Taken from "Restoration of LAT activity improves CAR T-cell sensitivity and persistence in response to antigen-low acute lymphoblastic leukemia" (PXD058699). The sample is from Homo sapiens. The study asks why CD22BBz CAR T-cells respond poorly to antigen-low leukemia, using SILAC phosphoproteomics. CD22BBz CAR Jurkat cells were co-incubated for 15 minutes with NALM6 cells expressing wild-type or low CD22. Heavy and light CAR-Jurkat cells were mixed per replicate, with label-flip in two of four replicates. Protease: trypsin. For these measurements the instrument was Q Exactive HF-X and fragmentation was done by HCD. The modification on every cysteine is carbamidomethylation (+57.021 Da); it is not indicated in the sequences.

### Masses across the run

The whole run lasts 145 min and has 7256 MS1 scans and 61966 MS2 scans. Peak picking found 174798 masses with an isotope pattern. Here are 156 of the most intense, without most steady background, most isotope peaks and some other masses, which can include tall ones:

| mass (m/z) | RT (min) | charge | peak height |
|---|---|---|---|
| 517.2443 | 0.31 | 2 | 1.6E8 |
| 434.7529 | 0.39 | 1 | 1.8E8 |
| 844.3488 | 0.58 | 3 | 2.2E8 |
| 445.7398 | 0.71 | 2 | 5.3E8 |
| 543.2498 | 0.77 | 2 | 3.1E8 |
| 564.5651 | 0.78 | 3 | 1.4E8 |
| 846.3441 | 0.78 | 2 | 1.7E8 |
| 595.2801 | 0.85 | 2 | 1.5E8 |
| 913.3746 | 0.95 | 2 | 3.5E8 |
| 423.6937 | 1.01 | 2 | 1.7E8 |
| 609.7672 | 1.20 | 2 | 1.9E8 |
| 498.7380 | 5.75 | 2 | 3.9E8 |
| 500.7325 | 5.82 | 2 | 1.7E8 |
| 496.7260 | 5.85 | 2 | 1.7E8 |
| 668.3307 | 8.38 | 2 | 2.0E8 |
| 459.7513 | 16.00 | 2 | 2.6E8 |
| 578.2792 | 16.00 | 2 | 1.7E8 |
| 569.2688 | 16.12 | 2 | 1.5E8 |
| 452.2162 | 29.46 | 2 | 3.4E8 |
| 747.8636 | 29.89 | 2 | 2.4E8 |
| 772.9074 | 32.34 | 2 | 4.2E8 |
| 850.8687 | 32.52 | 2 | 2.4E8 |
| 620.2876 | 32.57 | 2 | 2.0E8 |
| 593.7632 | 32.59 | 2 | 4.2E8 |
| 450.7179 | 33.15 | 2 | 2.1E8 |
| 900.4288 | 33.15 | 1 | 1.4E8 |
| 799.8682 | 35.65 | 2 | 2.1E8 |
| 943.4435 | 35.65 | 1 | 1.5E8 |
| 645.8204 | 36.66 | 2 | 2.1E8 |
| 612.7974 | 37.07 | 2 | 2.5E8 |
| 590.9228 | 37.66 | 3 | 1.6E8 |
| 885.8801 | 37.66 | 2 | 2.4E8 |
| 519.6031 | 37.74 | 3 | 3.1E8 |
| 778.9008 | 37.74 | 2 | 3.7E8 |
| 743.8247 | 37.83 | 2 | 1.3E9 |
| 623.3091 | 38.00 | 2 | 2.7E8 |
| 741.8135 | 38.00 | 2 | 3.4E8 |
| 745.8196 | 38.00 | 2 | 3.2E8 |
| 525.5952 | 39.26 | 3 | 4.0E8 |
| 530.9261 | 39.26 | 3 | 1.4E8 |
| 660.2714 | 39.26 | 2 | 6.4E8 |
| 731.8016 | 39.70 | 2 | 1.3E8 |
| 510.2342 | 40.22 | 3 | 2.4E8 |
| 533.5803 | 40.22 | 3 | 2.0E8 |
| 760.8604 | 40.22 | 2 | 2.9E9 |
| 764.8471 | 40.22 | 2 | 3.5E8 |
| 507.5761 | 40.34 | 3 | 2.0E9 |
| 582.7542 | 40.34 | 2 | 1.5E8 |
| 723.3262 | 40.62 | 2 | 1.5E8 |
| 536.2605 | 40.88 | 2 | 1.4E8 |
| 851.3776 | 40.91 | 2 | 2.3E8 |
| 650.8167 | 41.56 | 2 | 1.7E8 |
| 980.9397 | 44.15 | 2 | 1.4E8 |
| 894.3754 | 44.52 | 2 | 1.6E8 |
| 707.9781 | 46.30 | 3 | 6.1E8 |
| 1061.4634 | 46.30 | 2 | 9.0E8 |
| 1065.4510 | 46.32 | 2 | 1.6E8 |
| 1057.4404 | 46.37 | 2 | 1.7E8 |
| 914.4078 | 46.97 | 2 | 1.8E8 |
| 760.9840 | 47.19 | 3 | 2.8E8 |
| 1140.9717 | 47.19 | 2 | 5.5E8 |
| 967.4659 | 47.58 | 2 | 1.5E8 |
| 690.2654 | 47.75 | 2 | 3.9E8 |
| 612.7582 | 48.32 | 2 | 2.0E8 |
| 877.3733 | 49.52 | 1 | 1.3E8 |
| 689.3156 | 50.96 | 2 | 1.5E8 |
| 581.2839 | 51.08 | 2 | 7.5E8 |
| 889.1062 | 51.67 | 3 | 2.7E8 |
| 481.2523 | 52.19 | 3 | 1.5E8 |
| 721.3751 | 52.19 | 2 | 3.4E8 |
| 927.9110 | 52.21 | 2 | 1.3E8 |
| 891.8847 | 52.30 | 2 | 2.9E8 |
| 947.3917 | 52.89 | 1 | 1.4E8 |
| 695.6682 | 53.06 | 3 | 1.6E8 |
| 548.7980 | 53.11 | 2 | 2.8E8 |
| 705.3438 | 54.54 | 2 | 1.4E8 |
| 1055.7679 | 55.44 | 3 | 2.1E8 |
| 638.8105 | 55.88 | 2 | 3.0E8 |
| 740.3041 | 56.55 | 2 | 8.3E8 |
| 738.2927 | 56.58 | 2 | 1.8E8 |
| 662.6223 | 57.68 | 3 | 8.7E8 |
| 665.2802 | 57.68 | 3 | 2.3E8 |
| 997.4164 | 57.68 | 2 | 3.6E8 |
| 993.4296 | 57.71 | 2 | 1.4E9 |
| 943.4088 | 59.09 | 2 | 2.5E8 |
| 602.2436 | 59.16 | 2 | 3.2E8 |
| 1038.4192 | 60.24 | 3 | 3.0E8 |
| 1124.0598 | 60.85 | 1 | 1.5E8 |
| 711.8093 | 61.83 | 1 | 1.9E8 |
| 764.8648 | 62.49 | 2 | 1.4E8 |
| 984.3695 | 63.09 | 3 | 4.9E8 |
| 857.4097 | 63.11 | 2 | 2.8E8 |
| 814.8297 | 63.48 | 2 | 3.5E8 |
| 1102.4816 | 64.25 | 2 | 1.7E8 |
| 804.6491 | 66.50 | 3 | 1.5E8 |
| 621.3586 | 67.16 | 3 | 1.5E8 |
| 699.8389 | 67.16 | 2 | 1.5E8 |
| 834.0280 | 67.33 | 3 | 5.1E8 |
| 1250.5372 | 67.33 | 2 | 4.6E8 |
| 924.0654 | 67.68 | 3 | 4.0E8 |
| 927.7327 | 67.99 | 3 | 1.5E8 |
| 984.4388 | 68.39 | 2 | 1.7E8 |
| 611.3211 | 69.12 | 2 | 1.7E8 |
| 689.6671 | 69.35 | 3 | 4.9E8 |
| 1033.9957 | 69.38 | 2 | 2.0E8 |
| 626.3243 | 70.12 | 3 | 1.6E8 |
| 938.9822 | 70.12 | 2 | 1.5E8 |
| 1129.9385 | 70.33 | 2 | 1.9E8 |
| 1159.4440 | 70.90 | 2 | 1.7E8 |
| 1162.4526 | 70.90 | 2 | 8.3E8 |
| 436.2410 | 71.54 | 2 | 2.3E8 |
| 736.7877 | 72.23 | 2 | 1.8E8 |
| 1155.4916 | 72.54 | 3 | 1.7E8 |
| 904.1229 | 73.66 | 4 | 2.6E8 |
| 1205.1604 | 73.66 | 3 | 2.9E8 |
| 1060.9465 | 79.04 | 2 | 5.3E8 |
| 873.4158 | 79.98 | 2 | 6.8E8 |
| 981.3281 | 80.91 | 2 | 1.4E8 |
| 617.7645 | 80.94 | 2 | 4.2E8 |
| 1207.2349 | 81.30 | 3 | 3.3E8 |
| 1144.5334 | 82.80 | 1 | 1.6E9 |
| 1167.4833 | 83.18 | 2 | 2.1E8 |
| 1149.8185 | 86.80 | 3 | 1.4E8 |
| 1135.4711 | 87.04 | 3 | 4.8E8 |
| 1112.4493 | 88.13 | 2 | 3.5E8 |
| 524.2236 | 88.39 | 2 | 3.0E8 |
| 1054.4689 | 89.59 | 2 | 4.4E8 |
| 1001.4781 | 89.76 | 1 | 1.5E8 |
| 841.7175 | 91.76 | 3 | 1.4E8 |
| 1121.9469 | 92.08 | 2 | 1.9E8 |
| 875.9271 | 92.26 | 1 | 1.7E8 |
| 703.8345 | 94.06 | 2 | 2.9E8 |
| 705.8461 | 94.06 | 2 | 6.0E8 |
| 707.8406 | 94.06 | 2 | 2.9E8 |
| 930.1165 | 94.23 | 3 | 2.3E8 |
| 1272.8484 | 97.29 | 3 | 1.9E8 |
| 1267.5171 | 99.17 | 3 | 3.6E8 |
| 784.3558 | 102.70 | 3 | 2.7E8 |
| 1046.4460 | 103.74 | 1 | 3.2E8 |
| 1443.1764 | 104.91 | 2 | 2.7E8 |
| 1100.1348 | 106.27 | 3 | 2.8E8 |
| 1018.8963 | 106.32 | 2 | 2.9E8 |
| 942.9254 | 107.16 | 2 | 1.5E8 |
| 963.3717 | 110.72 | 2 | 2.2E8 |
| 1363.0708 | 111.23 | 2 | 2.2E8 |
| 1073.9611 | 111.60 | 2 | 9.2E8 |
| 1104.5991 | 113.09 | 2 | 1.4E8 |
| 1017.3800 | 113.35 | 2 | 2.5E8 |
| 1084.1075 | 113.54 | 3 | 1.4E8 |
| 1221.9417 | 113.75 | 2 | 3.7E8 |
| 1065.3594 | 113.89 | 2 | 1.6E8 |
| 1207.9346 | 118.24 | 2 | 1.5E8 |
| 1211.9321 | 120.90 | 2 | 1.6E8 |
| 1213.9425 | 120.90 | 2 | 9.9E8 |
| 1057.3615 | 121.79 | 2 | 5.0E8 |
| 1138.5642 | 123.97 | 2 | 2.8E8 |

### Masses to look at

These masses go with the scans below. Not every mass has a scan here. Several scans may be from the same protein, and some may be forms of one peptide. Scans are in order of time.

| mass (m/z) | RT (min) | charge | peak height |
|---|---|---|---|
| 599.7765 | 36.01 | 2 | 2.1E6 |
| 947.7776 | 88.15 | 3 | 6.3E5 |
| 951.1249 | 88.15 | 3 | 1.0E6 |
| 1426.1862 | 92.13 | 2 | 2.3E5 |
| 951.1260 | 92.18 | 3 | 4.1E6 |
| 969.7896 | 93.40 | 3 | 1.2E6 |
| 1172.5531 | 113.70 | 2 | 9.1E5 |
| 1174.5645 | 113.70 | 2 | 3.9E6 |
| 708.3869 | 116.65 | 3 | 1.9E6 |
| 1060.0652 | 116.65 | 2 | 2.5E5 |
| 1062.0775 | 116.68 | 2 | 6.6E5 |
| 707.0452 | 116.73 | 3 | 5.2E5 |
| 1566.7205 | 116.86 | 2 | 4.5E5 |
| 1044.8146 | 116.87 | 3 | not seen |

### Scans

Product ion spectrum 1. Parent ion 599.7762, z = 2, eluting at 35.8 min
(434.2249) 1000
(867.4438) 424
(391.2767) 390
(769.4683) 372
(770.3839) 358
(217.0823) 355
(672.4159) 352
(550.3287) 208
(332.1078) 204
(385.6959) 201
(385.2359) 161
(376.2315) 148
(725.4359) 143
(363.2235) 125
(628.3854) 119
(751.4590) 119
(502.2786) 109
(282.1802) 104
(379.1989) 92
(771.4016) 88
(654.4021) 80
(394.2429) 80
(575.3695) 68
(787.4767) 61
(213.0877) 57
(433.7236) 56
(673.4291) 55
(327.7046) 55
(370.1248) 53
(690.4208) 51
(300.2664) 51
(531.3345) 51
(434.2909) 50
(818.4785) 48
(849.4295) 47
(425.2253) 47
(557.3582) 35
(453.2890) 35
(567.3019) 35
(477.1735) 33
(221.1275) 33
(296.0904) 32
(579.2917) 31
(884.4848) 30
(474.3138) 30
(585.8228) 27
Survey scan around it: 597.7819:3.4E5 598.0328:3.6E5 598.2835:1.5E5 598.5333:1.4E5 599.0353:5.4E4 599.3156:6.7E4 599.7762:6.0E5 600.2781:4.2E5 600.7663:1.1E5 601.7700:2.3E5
Potential peptides:
1. SEDPPTT(ph)PIR(+6) (prob. 90%)
2. SEDPPT(ph)TPIR(+6) (prob. 5%)
Positional isomers that this scan does not fully resolve.
From: TP53-binding protein 1 (TP53BP1, Q12888)
Labelled peaks (top candidate):
DP internal 213.0877
b2 217.0823
b3 332.1078
y7-H3PO4++ 385.2359
y6++ 385.6959
y3 391.2767
y7-H2O++ 425.2253
y7++ 434.2249
y4-H3PO4 474.3138
PPTT(ph) internal 477.1735
y5-H3PO4 575.3695
y6-H3PO4 672.4159
y7-H3PO4 769.4683
y6 770.3839
y7-H2O 849.4295
y7 867.4438
y8-H3PO4 884.4848

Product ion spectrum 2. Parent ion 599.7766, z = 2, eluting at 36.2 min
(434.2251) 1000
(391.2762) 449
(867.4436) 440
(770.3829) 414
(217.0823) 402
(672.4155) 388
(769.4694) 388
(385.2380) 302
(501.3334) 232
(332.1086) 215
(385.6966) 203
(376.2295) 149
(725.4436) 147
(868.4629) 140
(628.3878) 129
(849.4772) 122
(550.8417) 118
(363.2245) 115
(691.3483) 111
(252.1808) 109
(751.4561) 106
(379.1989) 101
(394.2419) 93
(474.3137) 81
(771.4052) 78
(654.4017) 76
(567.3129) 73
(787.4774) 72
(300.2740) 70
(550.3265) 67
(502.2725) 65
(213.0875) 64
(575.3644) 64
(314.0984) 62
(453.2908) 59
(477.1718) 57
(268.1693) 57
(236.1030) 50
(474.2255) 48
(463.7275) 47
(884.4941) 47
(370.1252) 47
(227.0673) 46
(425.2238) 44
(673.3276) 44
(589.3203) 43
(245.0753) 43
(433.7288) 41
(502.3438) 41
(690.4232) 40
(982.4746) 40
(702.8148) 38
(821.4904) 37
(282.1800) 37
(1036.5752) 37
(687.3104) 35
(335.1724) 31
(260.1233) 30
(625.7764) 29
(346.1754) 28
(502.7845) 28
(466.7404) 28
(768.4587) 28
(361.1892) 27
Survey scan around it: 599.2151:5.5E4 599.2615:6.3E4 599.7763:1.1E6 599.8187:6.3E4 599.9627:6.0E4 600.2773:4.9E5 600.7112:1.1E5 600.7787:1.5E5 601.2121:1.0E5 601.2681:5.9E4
The same precursor as scan 1 and at about the same time. Shared peaks include that scan's b2, b3, y3, y6, y6++, y7 and y7++.
Potential peptides:
1. SEDPPTT(ph)PIR(+6) (prob. 95%)
From: TP53-binding protein 1 (TP53BP1, Q12888)
Labelled peaks:
DP internal 213.0875
b2 217.0823
ED-H2O internal 227.0673
ED internal 245.0753
b3-H2O 314.0984
b3 332.1086
y7-H3PO4++ 385.2380
y6++ 385.6966
y3 391.2762
y7-H2O++ 425.2238
y7++ 434.2251
y4-H3PO4 474.3137
PPTT(ph) internal 477.1718
y5-H3PO4 575.3644
y6-H3PO4 672.4155
y5 673.3276
PPTT(ph)PI internal 687.3104
y7-H3PO4 769.4694
y6 770.3829
y7 867.4436
y8-H3PO4 884.4941
y8 982.4746

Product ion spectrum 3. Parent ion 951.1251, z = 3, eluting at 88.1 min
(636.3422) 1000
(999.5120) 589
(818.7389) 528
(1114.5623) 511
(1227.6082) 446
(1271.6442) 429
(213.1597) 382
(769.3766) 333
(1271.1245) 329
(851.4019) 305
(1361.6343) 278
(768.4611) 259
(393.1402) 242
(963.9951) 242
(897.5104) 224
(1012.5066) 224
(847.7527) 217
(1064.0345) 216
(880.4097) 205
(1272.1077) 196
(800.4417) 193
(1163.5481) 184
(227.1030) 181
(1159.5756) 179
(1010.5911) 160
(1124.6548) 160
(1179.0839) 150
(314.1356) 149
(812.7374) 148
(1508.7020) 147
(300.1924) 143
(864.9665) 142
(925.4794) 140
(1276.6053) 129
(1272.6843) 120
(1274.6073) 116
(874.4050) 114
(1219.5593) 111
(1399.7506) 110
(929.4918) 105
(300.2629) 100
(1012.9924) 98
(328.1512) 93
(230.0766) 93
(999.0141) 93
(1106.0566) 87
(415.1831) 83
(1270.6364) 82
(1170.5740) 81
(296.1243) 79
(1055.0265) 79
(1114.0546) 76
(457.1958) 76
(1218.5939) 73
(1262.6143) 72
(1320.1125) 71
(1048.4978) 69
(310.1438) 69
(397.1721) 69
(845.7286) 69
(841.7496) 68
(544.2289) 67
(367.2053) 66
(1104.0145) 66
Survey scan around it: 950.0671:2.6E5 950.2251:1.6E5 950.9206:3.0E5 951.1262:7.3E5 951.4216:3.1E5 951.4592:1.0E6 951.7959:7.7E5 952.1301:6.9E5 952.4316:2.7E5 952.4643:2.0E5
Potential peptides:
1. LVSPETEAS(ph)EESLQFNLEK(+4)PATGER(+6) (prob. 99%)
From: TP53-binding protein 1 (TP53BP1, Q12888)
Labelled peaks:
b2 213.1597
PE internal 227.1030
SPE-H2O internal 296.1243
b3 300.1924
SPE internal 314.1356
PET internal 328.1512
y3 367.2053
SPET internal 415.1831
PETE internal 457.1958
y6 636.3422
y7 768.4611
y14++ 800.4417
y22+++ 851.4019
y15++ 864.9665
y23+++ 880.4097
y8 897.5104
y16++ 929.4918
y17-H3PO4++ 963.9951
y18-H3PO4++ 999.5120
y9 1010.5911
y17++ 1012.9924
y18++ 1048.4978
y19-H3PO4++ 1064.0345
y19-H2O++ 1104.0145
y20-H3PO4++ 1114.5623
y20++ 1163.5481
y21-H3PO4++ 1179.0839
y21-NH3++ 1219.5593
y22-H3PO4++ 1227.6082
b23-H2O++ 1262.6143
y23-H3PO4++ 1271.1245
y22++ 1276.6053
y23++ 1320.1125
y12 1399.7506

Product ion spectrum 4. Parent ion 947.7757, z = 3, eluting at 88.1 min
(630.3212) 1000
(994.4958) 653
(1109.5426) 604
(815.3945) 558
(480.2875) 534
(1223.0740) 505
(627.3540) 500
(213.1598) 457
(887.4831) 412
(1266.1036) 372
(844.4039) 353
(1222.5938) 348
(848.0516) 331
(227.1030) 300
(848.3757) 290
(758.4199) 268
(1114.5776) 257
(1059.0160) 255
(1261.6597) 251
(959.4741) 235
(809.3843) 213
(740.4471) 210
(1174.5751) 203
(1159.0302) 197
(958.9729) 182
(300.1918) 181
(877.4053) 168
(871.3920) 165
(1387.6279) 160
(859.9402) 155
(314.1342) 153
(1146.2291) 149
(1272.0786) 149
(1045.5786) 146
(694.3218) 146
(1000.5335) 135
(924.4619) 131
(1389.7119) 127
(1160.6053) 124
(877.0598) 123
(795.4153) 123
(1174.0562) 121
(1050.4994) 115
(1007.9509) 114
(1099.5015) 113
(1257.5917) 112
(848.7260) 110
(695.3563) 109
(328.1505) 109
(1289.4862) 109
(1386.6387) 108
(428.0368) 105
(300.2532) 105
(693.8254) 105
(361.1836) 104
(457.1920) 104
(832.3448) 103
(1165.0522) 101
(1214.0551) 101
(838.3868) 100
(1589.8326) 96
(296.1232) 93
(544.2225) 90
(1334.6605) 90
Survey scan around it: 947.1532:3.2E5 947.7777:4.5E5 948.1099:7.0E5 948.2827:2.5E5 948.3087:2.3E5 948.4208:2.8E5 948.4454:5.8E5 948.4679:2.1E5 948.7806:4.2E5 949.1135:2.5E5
Relative to scan 3, the neutral mass is about 10.05 Da lighter. Shared peaks include scan 3's b2 and b3. Moved by the same mass, divided by the ion's charge: that scan's y7 to 758.4199, y9 to 1000.5335, y12 to 1389.7119, y14++ to 795.4153, y15++ to 859.9402.
Potential peptides:
1. LVSPETEAS(ph)EESLQFNLEKPATGER (prob. 99%)
From: TP53-binding protein 1 (TP53BP1, Q12888)
Labelled peaks:
b2 213.1598
PE internal 227.1030
SPE-H2O internal 296.1232
b3 300.1918
SPE internal 314.1342
PET internal 328.1505
y3 361.1836
PETE internal 457.1920
y6 630.3212
y12++ 695.3563
y7 758.4199
y14++ 795.4153
y22+++ 848.0516
y15++ 859.9402
y23+++ 877.0598
y16++ 924.4619
y17-H3PO4++ 958.9729
y17-H3PO4++ isotope 959.4741
y18-H3PO4++ 994.4958
y9 1000.5335
y17++ 1007.9509
y19-H3PO4++ 1059.0160
y19-NH3++ 1099.5015
y20-H3PO4++ 1109.5426
y10 1114.5776
y21-H3PO4++ 1174.0562
y21-H2O++ 1214.0551
y22-H3PO4++ 1222.5938
y11 1261.6597
y23-H3PO4++ 1266.1036
y12 1389.7119
y14 1589.8326

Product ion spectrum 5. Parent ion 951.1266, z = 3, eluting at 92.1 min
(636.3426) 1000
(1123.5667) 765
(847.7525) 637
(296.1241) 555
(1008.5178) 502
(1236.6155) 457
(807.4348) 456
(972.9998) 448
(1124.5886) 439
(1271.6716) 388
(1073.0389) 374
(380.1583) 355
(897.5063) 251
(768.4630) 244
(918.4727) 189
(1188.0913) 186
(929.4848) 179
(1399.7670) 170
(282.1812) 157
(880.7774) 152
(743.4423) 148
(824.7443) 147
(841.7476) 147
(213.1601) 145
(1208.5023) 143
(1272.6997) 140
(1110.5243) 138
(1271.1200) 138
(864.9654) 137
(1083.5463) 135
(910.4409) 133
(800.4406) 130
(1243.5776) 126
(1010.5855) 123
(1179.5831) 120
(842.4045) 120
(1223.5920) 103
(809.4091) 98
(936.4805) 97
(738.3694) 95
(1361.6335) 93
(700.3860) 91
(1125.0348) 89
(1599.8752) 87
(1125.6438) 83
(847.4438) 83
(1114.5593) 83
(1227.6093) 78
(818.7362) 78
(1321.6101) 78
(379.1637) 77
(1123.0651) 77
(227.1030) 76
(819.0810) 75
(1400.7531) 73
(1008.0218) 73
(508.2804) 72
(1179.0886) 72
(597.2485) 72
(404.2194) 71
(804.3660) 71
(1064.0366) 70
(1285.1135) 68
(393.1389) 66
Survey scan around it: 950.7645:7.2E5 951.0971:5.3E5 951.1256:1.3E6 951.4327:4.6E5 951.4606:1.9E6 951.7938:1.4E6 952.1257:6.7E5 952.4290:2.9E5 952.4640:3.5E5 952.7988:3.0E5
The same precursor as scan 3, but 4 min later. A modification may sit on another residue here, which would move the fragments between the two sites. Recurring here: scan 3's y6, y7, y8, y9, y12, y14++, y15++ and y16++.
Potential peptides:
1. LVS(ph)PETEASEESLQFNLEK(+4)PATGER(+6) (prob. 99%)
From: TP53-binding protein 1 (TP53BP1, Q12888)
Labelled peaks:
b2 213.1601
PE internal 227.1030
b3-H3PO4 282.1812
b3 380.1583
b5-H3PO4 508.2804
y6 636.3426
y12++ 700.3860
b7-H3PO4 738.3694
y7 768.4630
y14++ 800.4406
b8-H3PO4 809.4091
y22+++ 824.7443
y15++ 864.9654
y8 897.5063
prec-H3PO4+++ 918.4727
y16++ 929.4848
y17++ 972.9998
y18++ 1008.5178
y9 1010.5855
y19-H2O++ 1064.0366
y19++ 1073.0389
y20-H2O++ 1114.5593
y20++ 1123.5667
y21-H2O++ 1179.0886
y21-NH3++ 1179.5831
y21++ 1188.0913
y22-H2O++ 1227.6093
y22++ 1236.6155
y23-H3PO4++ 1271.1200
y12 1399.7670
y14 1599.8752

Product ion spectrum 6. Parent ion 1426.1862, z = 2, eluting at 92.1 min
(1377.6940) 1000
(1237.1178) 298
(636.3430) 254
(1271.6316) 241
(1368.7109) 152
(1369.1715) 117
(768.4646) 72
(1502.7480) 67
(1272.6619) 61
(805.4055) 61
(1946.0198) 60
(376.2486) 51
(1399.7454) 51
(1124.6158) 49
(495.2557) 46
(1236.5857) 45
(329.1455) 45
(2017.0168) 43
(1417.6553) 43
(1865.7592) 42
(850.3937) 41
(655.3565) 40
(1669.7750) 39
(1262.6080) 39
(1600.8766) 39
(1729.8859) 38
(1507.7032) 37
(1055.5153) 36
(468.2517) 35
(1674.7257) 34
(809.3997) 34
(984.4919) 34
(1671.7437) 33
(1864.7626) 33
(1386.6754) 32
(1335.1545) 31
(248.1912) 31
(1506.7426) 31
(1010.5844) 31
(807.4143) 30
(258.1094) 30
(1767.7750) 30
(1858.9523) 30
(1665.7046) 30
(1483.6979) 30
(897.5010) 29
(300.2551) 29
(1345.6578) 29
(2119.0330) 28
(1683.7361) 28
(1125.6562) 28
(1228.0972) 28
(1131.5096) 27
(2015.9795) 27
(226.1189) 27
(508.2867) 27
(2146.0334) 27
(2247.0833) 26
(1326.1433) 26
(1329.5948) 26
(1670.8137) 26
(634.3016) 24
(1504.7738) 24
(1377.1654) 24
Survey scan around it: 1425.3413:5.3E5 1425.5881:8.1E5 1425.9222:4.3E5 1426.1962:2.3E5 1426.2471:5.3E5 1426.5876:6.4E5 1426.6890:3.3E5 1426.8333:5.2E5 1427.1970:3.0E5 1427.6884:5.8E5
Same neutral mass as scan 5, at another charge and at about the same time. Shared peaks include scan 5's y6, y7, y8, y9 and y12.
Potential peptides:
1. LVS(ph)PETEASEESLQFNLEK(+4)PATGER(+6) (prob. 60%)
2. LVSPETEASEES(ph)LQFNLEK(+4)PATGER(+6) (prob. 15%)
3. LVSPET(ph)EASEESLQFNLEK(+4)PATGER(+6) (prob. 10%)
4. LVSPETEAS(ph)EESLQFNLEK(+4)PATGER(+6) (prob. 5%)
Positional isomers that this scan does not fully resolve.
From: TP53-binding protein 1 (TP53BP1, Q12888)
Labelled peaks (top candidate):
y4 468.2517
y6 636.3430
y7 768.4646
b8-H3PO4 809.3997
y8 897.5010
y9 1010.5844
y10 1124.6158
y22-NH3++ 1228.0972
y22++ 1236.5857
b23-H2O++ 1262.6080
y12 1399.7454
prec-NH3++ 1417.6553

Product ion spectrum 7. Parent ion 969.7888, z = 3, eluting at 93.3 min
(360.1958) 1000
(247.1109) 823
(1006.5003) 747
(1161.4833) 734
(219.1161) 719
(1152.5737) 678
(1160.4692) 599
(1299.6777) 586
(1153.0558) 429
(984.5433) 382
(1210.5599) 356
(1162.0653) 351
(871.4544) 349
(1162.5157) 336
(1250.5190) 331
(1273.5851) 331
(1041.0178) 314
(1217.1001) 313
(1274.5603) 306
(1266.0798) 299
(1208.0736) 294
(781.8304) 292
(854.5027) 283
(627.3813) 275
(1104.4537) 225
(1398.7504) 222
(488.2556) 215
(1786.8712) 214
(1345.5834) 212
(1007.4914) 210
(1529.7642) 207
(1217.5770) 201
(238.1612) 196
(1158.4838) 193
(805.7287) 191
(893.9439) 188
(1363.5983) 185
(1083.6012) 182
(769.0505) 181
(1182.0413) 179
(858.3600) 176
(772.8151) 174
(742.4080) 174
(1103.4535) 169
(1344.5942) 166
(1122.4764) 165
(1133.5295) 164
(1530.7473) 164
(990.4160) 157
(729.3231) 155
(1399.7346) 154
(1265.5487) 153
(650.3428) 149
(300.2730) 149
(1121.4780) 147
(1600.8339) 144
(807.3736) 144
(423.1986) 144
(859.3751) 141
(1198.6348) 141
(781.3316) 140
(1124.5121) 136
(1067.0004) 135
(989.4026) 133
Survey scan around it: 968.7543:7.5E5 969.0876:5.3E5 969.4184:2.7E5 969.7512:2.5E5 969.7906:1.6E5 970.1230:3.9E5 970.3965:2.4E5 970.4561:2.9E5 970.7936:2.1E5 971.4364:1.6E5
Potential peptides:
1. M(ox)VIQGPSS(ph)PQGEAMVTDVLEDQK(+4)EGR(+6) (prob. 95%)
From: TP53-binding protein 1 (TP53BP1, Q12888)
Labelled peaks:
a2 219.1161
y2 238.1612
b2 247.1109
b3 360.1958
b4 488.2556
y5 627.3813
y11++ 650.3428
y6 742.4080
y7 871.4544
y16++ 893.9439
y8 984.5433
y18++ 1006.5003
y19-H3PO4++ 1041.0178
y9 1083.6012
b10-H2O 1103.4535
b10-NH3 1104.4537
b10 1121.4780
b10 isotope 1122.4764
y20-H2O++ 1124.5121
y20++ 1133.5295
b11-H2O 1160.4692
b11-NH3 1161.4833
y21++ 1182.0413
y10 1198.6348
y22++ 1210.5599
y23-NH3++ 1266.0798
y23++ 1274.5603
y11 1299.6777
y12 1398.7504
y13 1529.7642
y14 1600.8339
y16 1786.8712

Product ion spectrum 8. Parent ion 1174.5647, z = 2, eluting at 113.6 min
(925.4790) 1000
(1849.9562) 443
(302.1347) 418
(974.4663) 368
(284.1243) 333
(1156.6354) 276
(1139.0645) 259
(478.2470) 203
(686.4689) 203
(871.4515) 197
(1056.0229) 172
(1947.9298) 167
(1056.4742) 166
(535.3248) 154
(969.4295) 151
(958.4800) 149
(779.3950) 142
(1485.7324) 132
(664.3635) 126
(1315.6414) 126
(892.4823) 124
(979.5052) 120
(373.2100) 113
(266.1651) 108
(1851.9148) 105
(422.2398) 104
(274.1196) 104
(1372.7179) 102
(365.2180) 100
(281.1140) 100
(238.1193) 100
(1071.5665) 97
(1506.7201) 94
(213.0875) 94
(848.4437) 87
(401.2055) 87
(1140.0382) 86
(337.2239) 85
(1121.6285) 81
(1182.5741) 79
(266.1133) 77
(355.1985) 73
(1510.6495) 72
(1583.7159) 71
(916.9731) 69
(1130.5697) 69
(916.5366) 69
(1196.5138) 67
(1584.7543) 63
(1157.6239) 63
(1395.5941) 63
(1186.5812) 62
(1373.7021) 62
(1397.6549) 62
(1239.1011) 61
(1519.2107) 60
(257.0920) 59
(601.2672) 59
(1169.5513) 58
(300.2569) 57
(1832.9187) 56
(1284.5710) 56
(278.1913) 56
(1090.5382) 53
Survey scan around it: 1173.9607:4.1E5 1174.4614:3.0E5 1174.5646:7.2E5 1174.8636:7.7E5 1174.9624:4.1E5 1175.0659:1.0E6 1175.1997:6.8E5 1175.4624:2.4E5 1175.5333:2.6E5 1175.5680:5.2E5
Potential peptides:
1. ETAVPGPLGIEDISPNLS(ph)PDDK(+4) (prob. 99%)
From: TP53-binding protein 1 (TP53BP1, Q12888)
Labelled peaks:
b2-H2O 213.0875
y2 266.1651
b3-H2O 284.1243
b3 302.1347
PGPL internal 365.2180
a4 373.2100
b4 401.2055
PGPLG internal 422.2398
y4 478.2470
PGPLGI internal 535.3248
y16-H3PO4++ 848.4437
y8-H3PO4 871.4515
y18-H3PO4++ 925.4790
y9-H3PO4 958.4800
y8 969.4295
y18++ 974.4663
y9 1056.4742
y10-H3PO4 1071.5665
y10 1169.5513
y11-H3PO4 1186.5812
y11 1284.5710
y12-H3PO4 1315.6414
y12-H2O 1395.5941
y14-H3PO4 1485.7324
y14 1583.7159
y18-H3PO4 1849.9562
y18 1947.9298

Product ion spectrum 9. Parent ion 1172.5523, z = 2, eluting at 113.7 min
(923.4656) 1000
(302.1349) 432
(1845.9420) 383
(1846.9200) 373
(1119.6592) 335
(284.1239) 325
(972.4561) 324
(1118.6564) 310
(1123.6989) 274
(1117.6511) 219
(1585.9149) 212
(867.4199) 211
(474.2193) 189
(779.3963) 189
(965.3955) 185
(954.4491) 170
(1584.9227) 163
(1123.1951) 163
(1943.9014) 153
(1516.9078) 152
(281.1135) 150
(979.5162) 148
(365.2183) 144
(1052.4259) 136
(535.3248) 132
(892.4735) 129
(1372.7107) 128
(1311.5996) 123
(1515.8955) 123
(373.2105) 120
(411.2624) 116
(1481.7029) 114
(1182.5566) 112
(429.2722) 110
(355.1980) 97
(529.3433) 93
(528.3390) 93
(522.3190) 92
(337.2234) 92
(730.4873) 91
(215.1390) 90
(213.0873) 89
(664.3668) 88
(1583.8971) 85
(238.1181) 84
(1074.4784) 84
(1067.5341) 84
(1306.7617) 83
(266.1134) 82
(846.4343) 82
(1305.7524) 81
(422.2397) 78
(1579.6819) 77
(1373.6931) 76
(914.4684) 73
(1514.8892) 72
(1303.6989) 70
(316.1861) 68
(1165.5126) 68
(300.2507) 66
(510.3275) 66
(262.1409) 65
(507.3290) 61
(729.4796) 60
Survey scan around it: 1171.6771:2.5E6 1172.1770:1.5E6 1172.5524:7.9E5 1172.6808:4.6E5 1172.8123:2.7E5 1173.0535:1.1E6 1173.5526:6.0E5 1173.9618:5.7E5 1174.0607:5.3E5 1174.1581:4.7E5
Against scan 8, this peptide measures about 4.02 Da lighter. The peaks in common include scan 8's b3. Shifted by that mass: that scan's y2 to 262.1409, y4 to 474.2193, y8 to 965.3955, y9 to 1052.4259, y10 to 1165.5126.
Potential peptides:
1. ETAVPGPLGIEDISPNLS(ph)PDDK (prob. 99%)
From: TP53-binding protein 1 (TP53BP1, Q12888)
Labelled peaks:
b2-H2O 213.0873
y2 262.1409
b3-H2O 284.1239
b3 302.1349
PGPL internal 365.2183
PGPLG internal 422.2397
y4 474.2193
PGPLGI internal 535.3248
y16-H3PO4++ 846.4343
y8-H3PO4 867.4199
y18-H3PO4++ 923.4656
y9-H3PO4 954.4491
y8 965.3955
y18++ 972.4561
y9 1052.4259
y10-H3PO4 1067.5341
y10 1165.5126
y11-H3PO4 1182.5566
y12-H3PO4 1311.5996
y14-H3PO4 1481.7029
y14 1579.6819
y18-H3PO4 1845.9420
y18 1943.9014

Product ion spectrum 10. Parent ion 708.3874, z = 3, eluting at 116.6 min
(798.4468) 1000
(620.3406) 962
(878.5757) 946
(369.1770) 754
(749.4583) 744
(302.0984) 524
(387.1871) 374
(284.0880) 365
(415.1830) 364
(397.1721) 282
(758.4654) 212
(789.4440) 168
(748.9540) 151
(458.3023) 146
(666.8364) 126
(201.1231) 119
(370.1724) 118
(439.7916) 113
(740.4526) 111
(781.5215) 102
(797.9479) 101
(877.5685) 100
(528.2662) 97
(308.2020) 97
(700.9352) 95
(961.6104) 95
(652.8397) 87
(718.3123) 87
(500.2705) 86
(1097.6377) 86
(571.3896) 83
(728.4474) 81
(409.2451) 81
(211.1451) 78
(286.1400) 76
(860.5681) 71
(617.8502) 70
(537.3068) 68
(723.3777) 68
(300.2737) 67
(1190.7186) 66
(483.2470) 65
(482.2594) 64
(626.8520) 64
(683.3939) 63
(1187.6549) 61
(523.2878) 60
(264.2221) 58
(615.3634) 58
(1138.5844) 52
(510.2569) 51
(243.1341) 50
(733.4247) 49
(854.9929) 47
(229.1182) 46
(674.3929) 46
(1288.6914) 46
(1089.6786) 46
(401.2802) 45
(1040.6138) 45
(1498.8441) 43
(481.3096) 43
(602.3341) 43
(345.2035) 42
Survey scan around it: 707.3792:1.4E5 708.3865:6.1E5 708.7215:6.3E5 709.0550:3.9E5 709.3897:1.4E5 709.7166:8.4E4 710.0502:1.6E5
Potential peptides:
1. EGDIIPPLTGAT(ph)PPLIGHLK(+4) (prob. 99%)
From: TP53-binding protein 1 (TP53BP1, Q12888)
Labelled peaks:
DI-CO internal 201.1231
IP internal 211.1451
DI internal 229.1182
y2 264.2221
b3-H2O 284.0880
GDI internal 286.1400
b3 302.0984
a4 387.1871
b4-H2O 397.1721
y3 401.2802
PPLT internal 409.2451
b4 415.1830
y8++ 439.7916
y4 458.3023
y9-H3PO4++ 481.3096
a5 500.2705
b5-H2O 510.2569
b5 528.2662
PPLTGA internal 537.3068
y5 571.3896
PPLIGH internal 615.3634
y14-H3PO4++ 700.9352
y15-H3PO4++ 749.4583
y7 781.5215
y15-H2O++ 789.4440
y15++ 798.4468
y16++ 854.9929
y8 878.5757
y9-H3PO4 961.6104
y11-H3PO4 1089.6786
y11 1187.6549
y12-H3PO4 1190.7186
y12 1288.6914
y14 1498.8441

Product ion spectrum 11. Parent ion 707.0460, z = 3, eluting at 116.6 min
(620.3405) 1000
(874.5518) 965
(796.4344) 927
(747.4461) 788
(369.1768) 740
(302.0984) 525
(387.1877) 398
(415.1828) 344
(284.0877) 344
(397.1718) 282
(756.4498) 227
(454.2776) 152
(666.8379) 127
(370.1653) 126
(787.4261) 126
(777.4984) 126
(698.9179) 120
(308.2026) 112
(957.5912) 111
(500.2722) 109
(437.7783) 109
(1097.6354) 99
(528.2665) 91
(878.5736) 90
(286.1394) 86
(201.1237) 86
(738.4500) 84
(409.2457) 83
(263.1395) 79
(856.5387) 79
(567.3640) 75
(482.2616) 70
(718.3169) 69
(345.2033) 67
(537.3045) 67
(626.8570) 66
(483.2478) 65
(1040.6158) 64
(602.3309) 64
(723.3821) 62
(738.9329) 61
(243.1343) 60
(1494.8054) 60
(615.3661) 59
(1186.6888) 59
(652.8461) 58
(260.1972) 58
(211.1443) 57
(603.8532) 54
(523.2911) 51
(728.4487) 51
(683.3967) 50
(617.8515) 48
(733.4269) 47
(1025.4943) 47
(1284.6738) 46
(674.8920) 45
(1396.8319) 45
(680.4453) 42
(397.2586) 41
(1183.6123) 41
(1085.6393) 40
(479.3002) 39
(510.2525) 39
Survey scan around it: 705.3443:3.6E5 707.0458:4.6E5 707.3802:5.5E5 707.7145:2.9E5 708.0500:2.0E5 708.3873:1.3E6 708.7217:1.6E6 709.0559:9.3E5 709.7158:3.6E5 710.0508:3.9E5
Relative to scan 10, this peptide measures about 4.02 Da lighter. The peaks in common include scan 10's b3, b4 and b5. Shifted by that mass: that scan's y2 to 260.1972, y3 to 397.2586, y4 to 454.2776, y5 to 567.3640, y7 to 777.4984.
Potential peptides:
1. EGDIIPPLTGAT(ph)PPLIGHLK (prob. 98%)
From: TP53-binding protein 1 (TP53BP1, Q12888)
Labelled peaks:
IP internal 211.1443
y2 260.1972
b3-H2O 284.0877
GDI internal 286.1394
b3 302.0984
a4 387.1877
b4-H2O 397.1718
y3 397.2586
PPLT internal 409.2457
b4 415.1828
y8++ 437.7783
y4 454.2776
y9-H3PO4++ 479.3002
a5 500.2722
b5-H2O 510.2525
b5 528.2665
PPLTGA internal 537.3045
y5 567.3640
PPLIGH internal 615.3661
y6 680.4453
y14-H3PO4++ 698.9179
y15-H3PO4++ 747.4461
y7 777.4984
y15-H2O++ 787.4261
y15++ 796.4344
y8 874.5518
y9-H3PO4 957.5912
y11-H3PO4 1085.6393
y12-H3PO4 1186.6888
y12 1284.6738
y14-H3PO4 1396.8319
y14 1494.8054

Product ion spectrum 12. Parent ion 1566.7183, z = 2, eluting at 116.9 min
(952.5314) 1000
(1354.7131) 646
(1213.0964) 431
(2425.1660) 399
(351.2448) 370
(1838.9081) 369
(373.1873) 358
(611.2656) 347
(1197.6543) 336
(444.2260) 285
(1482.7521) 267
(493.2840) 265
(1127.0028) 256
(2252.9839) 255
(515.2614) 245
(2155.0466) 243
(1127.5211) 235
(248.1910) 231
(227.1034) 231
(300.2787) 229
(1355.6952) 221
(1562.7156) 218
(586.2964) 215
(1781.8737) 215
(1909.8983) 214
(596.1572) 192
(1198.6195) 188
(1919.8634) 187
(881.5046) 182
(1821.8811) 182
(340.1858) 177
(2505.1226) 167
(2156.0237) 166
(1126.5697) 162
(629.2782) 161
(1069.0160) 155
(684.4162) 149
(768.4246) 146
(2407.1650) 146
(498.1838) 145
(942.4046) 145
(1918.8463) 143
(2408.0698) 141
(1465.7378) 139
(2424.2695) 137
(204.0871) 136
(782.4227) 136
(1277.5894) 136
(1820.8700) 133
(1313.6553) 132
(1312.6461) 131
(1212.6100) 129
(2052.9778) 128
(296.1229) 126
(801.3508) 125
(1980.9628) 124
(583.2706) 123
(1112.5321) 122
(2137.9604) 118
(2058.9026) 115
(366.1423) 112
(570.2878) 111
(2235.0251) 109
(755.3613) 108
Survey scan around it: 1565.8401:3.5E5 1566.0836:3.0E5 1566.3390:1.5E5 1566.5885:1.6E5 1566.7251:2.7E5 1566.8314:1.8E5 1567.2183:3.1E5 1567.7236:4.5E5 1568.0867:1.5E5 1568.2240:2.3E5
Potential peptides:
1. S(ph)DSPEIPFQAAAGPSDGLDASSPGNSFVGLR(+6) (prob. 60%)
2. SDS(ph)PEIPFQAAAGPSDGLDASSPGNSFVGLR(+6) (prob. 30%)
Positional isomers that this scan does not fully resolve.
From: TP53-binding protein 1 (TP53BP1, Q12888)
Labelled peaks (top candidate):
PEI internal 340.1858
y3 351.2448
PFQ internal 373.1873
PFQA internal 444.2260
b5-H3PO4 498.1838
PFQAA internal 515.2614
PFQAAA internal 586.2964
b5 596.1572
b6-H3PO4 611.2656
y6 684.4162
y9 952.5314
y12 1197.6543
y25++ 1212.6100
y13 1312.6461
y13 isotope 1313.6553
y15-NH3 1465.7378
y15 1482.7521
y18 1781.8737
y19-H2O 1820.8700
y19-NH3 1821.8811
y19 1838.9081
y20 1909.8983
y21 1980.9628
y25-NH3 2407.1650

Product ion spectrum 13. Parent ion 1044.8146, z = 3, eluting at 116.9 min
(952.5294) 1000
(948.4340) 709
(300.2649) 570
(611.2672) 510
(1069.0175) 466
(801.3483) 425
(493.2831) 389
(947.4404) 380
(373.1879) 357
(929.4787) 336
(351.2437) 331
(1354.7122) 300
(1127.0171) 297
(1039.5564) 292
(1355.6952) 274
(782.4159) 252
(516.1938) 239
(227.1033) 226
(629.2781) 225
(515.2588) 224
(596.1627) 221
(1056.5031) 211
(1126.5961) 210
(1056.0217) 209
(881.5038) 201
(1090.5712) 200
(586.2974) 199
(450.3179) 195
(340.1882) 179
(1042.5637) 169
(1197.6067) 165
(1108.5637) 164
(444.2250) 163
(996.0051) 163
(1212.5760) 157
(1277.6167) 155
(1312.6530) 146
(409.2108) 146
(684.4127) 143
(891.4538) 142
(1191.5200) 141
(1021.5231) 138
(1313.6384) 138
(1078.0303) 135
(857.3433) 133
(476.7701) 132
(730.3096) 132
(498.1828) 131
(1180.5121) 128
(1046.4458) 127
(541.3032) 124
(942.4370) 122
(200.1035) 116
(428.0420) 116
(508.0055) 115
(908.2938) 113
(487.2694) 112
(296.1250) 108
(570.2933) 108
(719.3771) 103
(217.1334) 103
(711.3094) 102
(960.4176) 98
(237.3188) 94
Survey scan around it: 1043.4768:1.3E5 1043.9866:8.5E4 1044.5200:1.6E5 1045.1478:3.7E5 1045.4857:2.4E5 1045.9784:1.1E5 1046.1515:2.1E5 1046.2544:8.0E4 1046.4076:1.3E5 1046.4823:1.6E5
Potential peptides:
1. SDS(ph)PEIPFQAAAGPSDGLDASSPGNSFVGLR(+6) (prob. 35%)
2. SDSPEIPFQAAAGPS(ph)DGLDASSPGNSFVGLR(+6) (prob. 30%)
3. S(ph)DSPEIPFQAAAGPSDGLDASSPGNSFVGLR(+6) (prob. 20%)
Positional isomers that this scan does not fully resolve.
From: TP53-binding protein 1 (TP53BP1, Q12888)
Labelled peaks (top candidate):
AAG internal 200.1035
PEI internal 340.1882
y3 351.2437
PFQ internal 373.1879
PFQA internal 444.2250
y4 450.3179
y9++ 476.7701
b5-H3PO4 498.1828
PFQAA internal 515.2588
PFQAAA internal 586.2974
b5 596.1627
b6-H3PO4 611.2672
y6 684.4127
y18++ 891.4538
y9 952.5294
y10 1039.5564
y11-H2O 1108.5637
y11 1126.5961
y25++ 1212.5760
y13 1312.6530

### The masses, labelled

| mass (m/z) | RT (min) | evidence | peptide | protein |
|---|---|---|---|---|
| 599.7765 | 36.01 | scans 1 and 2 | SEDPPTT(ph)PIR(+6) | TP53BP1 |
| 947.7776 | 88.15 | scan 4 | LVSPETEAS(ph)EESLQFNLEKPATGER | TP53BP1 |
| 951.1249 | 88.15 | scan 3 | LVSPETEAS(ph)EESLQFNLEK(+4)PATGER(+6) | TP53BP1 |
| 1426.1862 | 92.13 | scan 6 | LVS(ph)PETEASEESLQFNLEK(+4)PATGER(+6) (site uncertain) | TP53BP1 |
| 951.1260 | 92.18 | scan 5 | LVS(ph)PETEASEESLQFNLEK(+4)PATGER(+6) | TP53BP1 |
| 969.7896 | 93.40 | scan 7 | M(ox)VIQGPSS(ph)PQGEAMVTDVLEDQK(+4)EGR(+6) | TP53BP1 |
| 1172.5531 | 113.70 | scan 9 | ETAVPGPLGIEDISPNLS(ph)PDDK | TP53BP1 |
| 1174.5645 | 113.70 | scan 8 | ETAVPGPLGIEDISPNLS(ph)PDDK(+4) | TP53BP1 |
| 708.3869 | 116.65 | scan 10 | EGDIIPPLTGAT(ph)PPLIGHLK(+4) | TP53BP1 |
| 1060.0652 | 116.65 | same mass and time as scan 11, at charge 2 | EGDIIPPLTGAT(ph)PPLIGHLK | TP53BP1 |
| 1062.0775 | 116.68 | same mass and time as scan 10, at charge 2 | EGDIIPPLTGAT(ph)PPLIGHLK(+4) | TP53BP1 |
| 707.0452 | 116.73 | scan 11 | EGDIIPPLTGAT(ph)PPLIGHLK | TP53BP1 |
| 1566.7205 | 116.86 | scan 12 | S(ph)DSPEIPFQAAAGPSDGLDASSPGNSFVGLR(+6) (site uncertain) | TP53BP1 |
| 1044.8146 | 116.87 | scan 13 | SDS(ph)PEIPFQAAAGPSDGLDASSPGNSFVGLR(+6) (site uncertain) | TP53BP1 |

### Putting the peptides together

- Scans 1, 2, 3, 4, 5, 6, 7, 8, 9, 10, 11, 12 and 13: 6 peptides of TP53-binding protein 1 (TP53BP1, Q12888). These scans cover residues 911-930, 991-1015, 1050-1059, 1107-1132, 1413-1434 and 1460-1490 of its 1972 residues.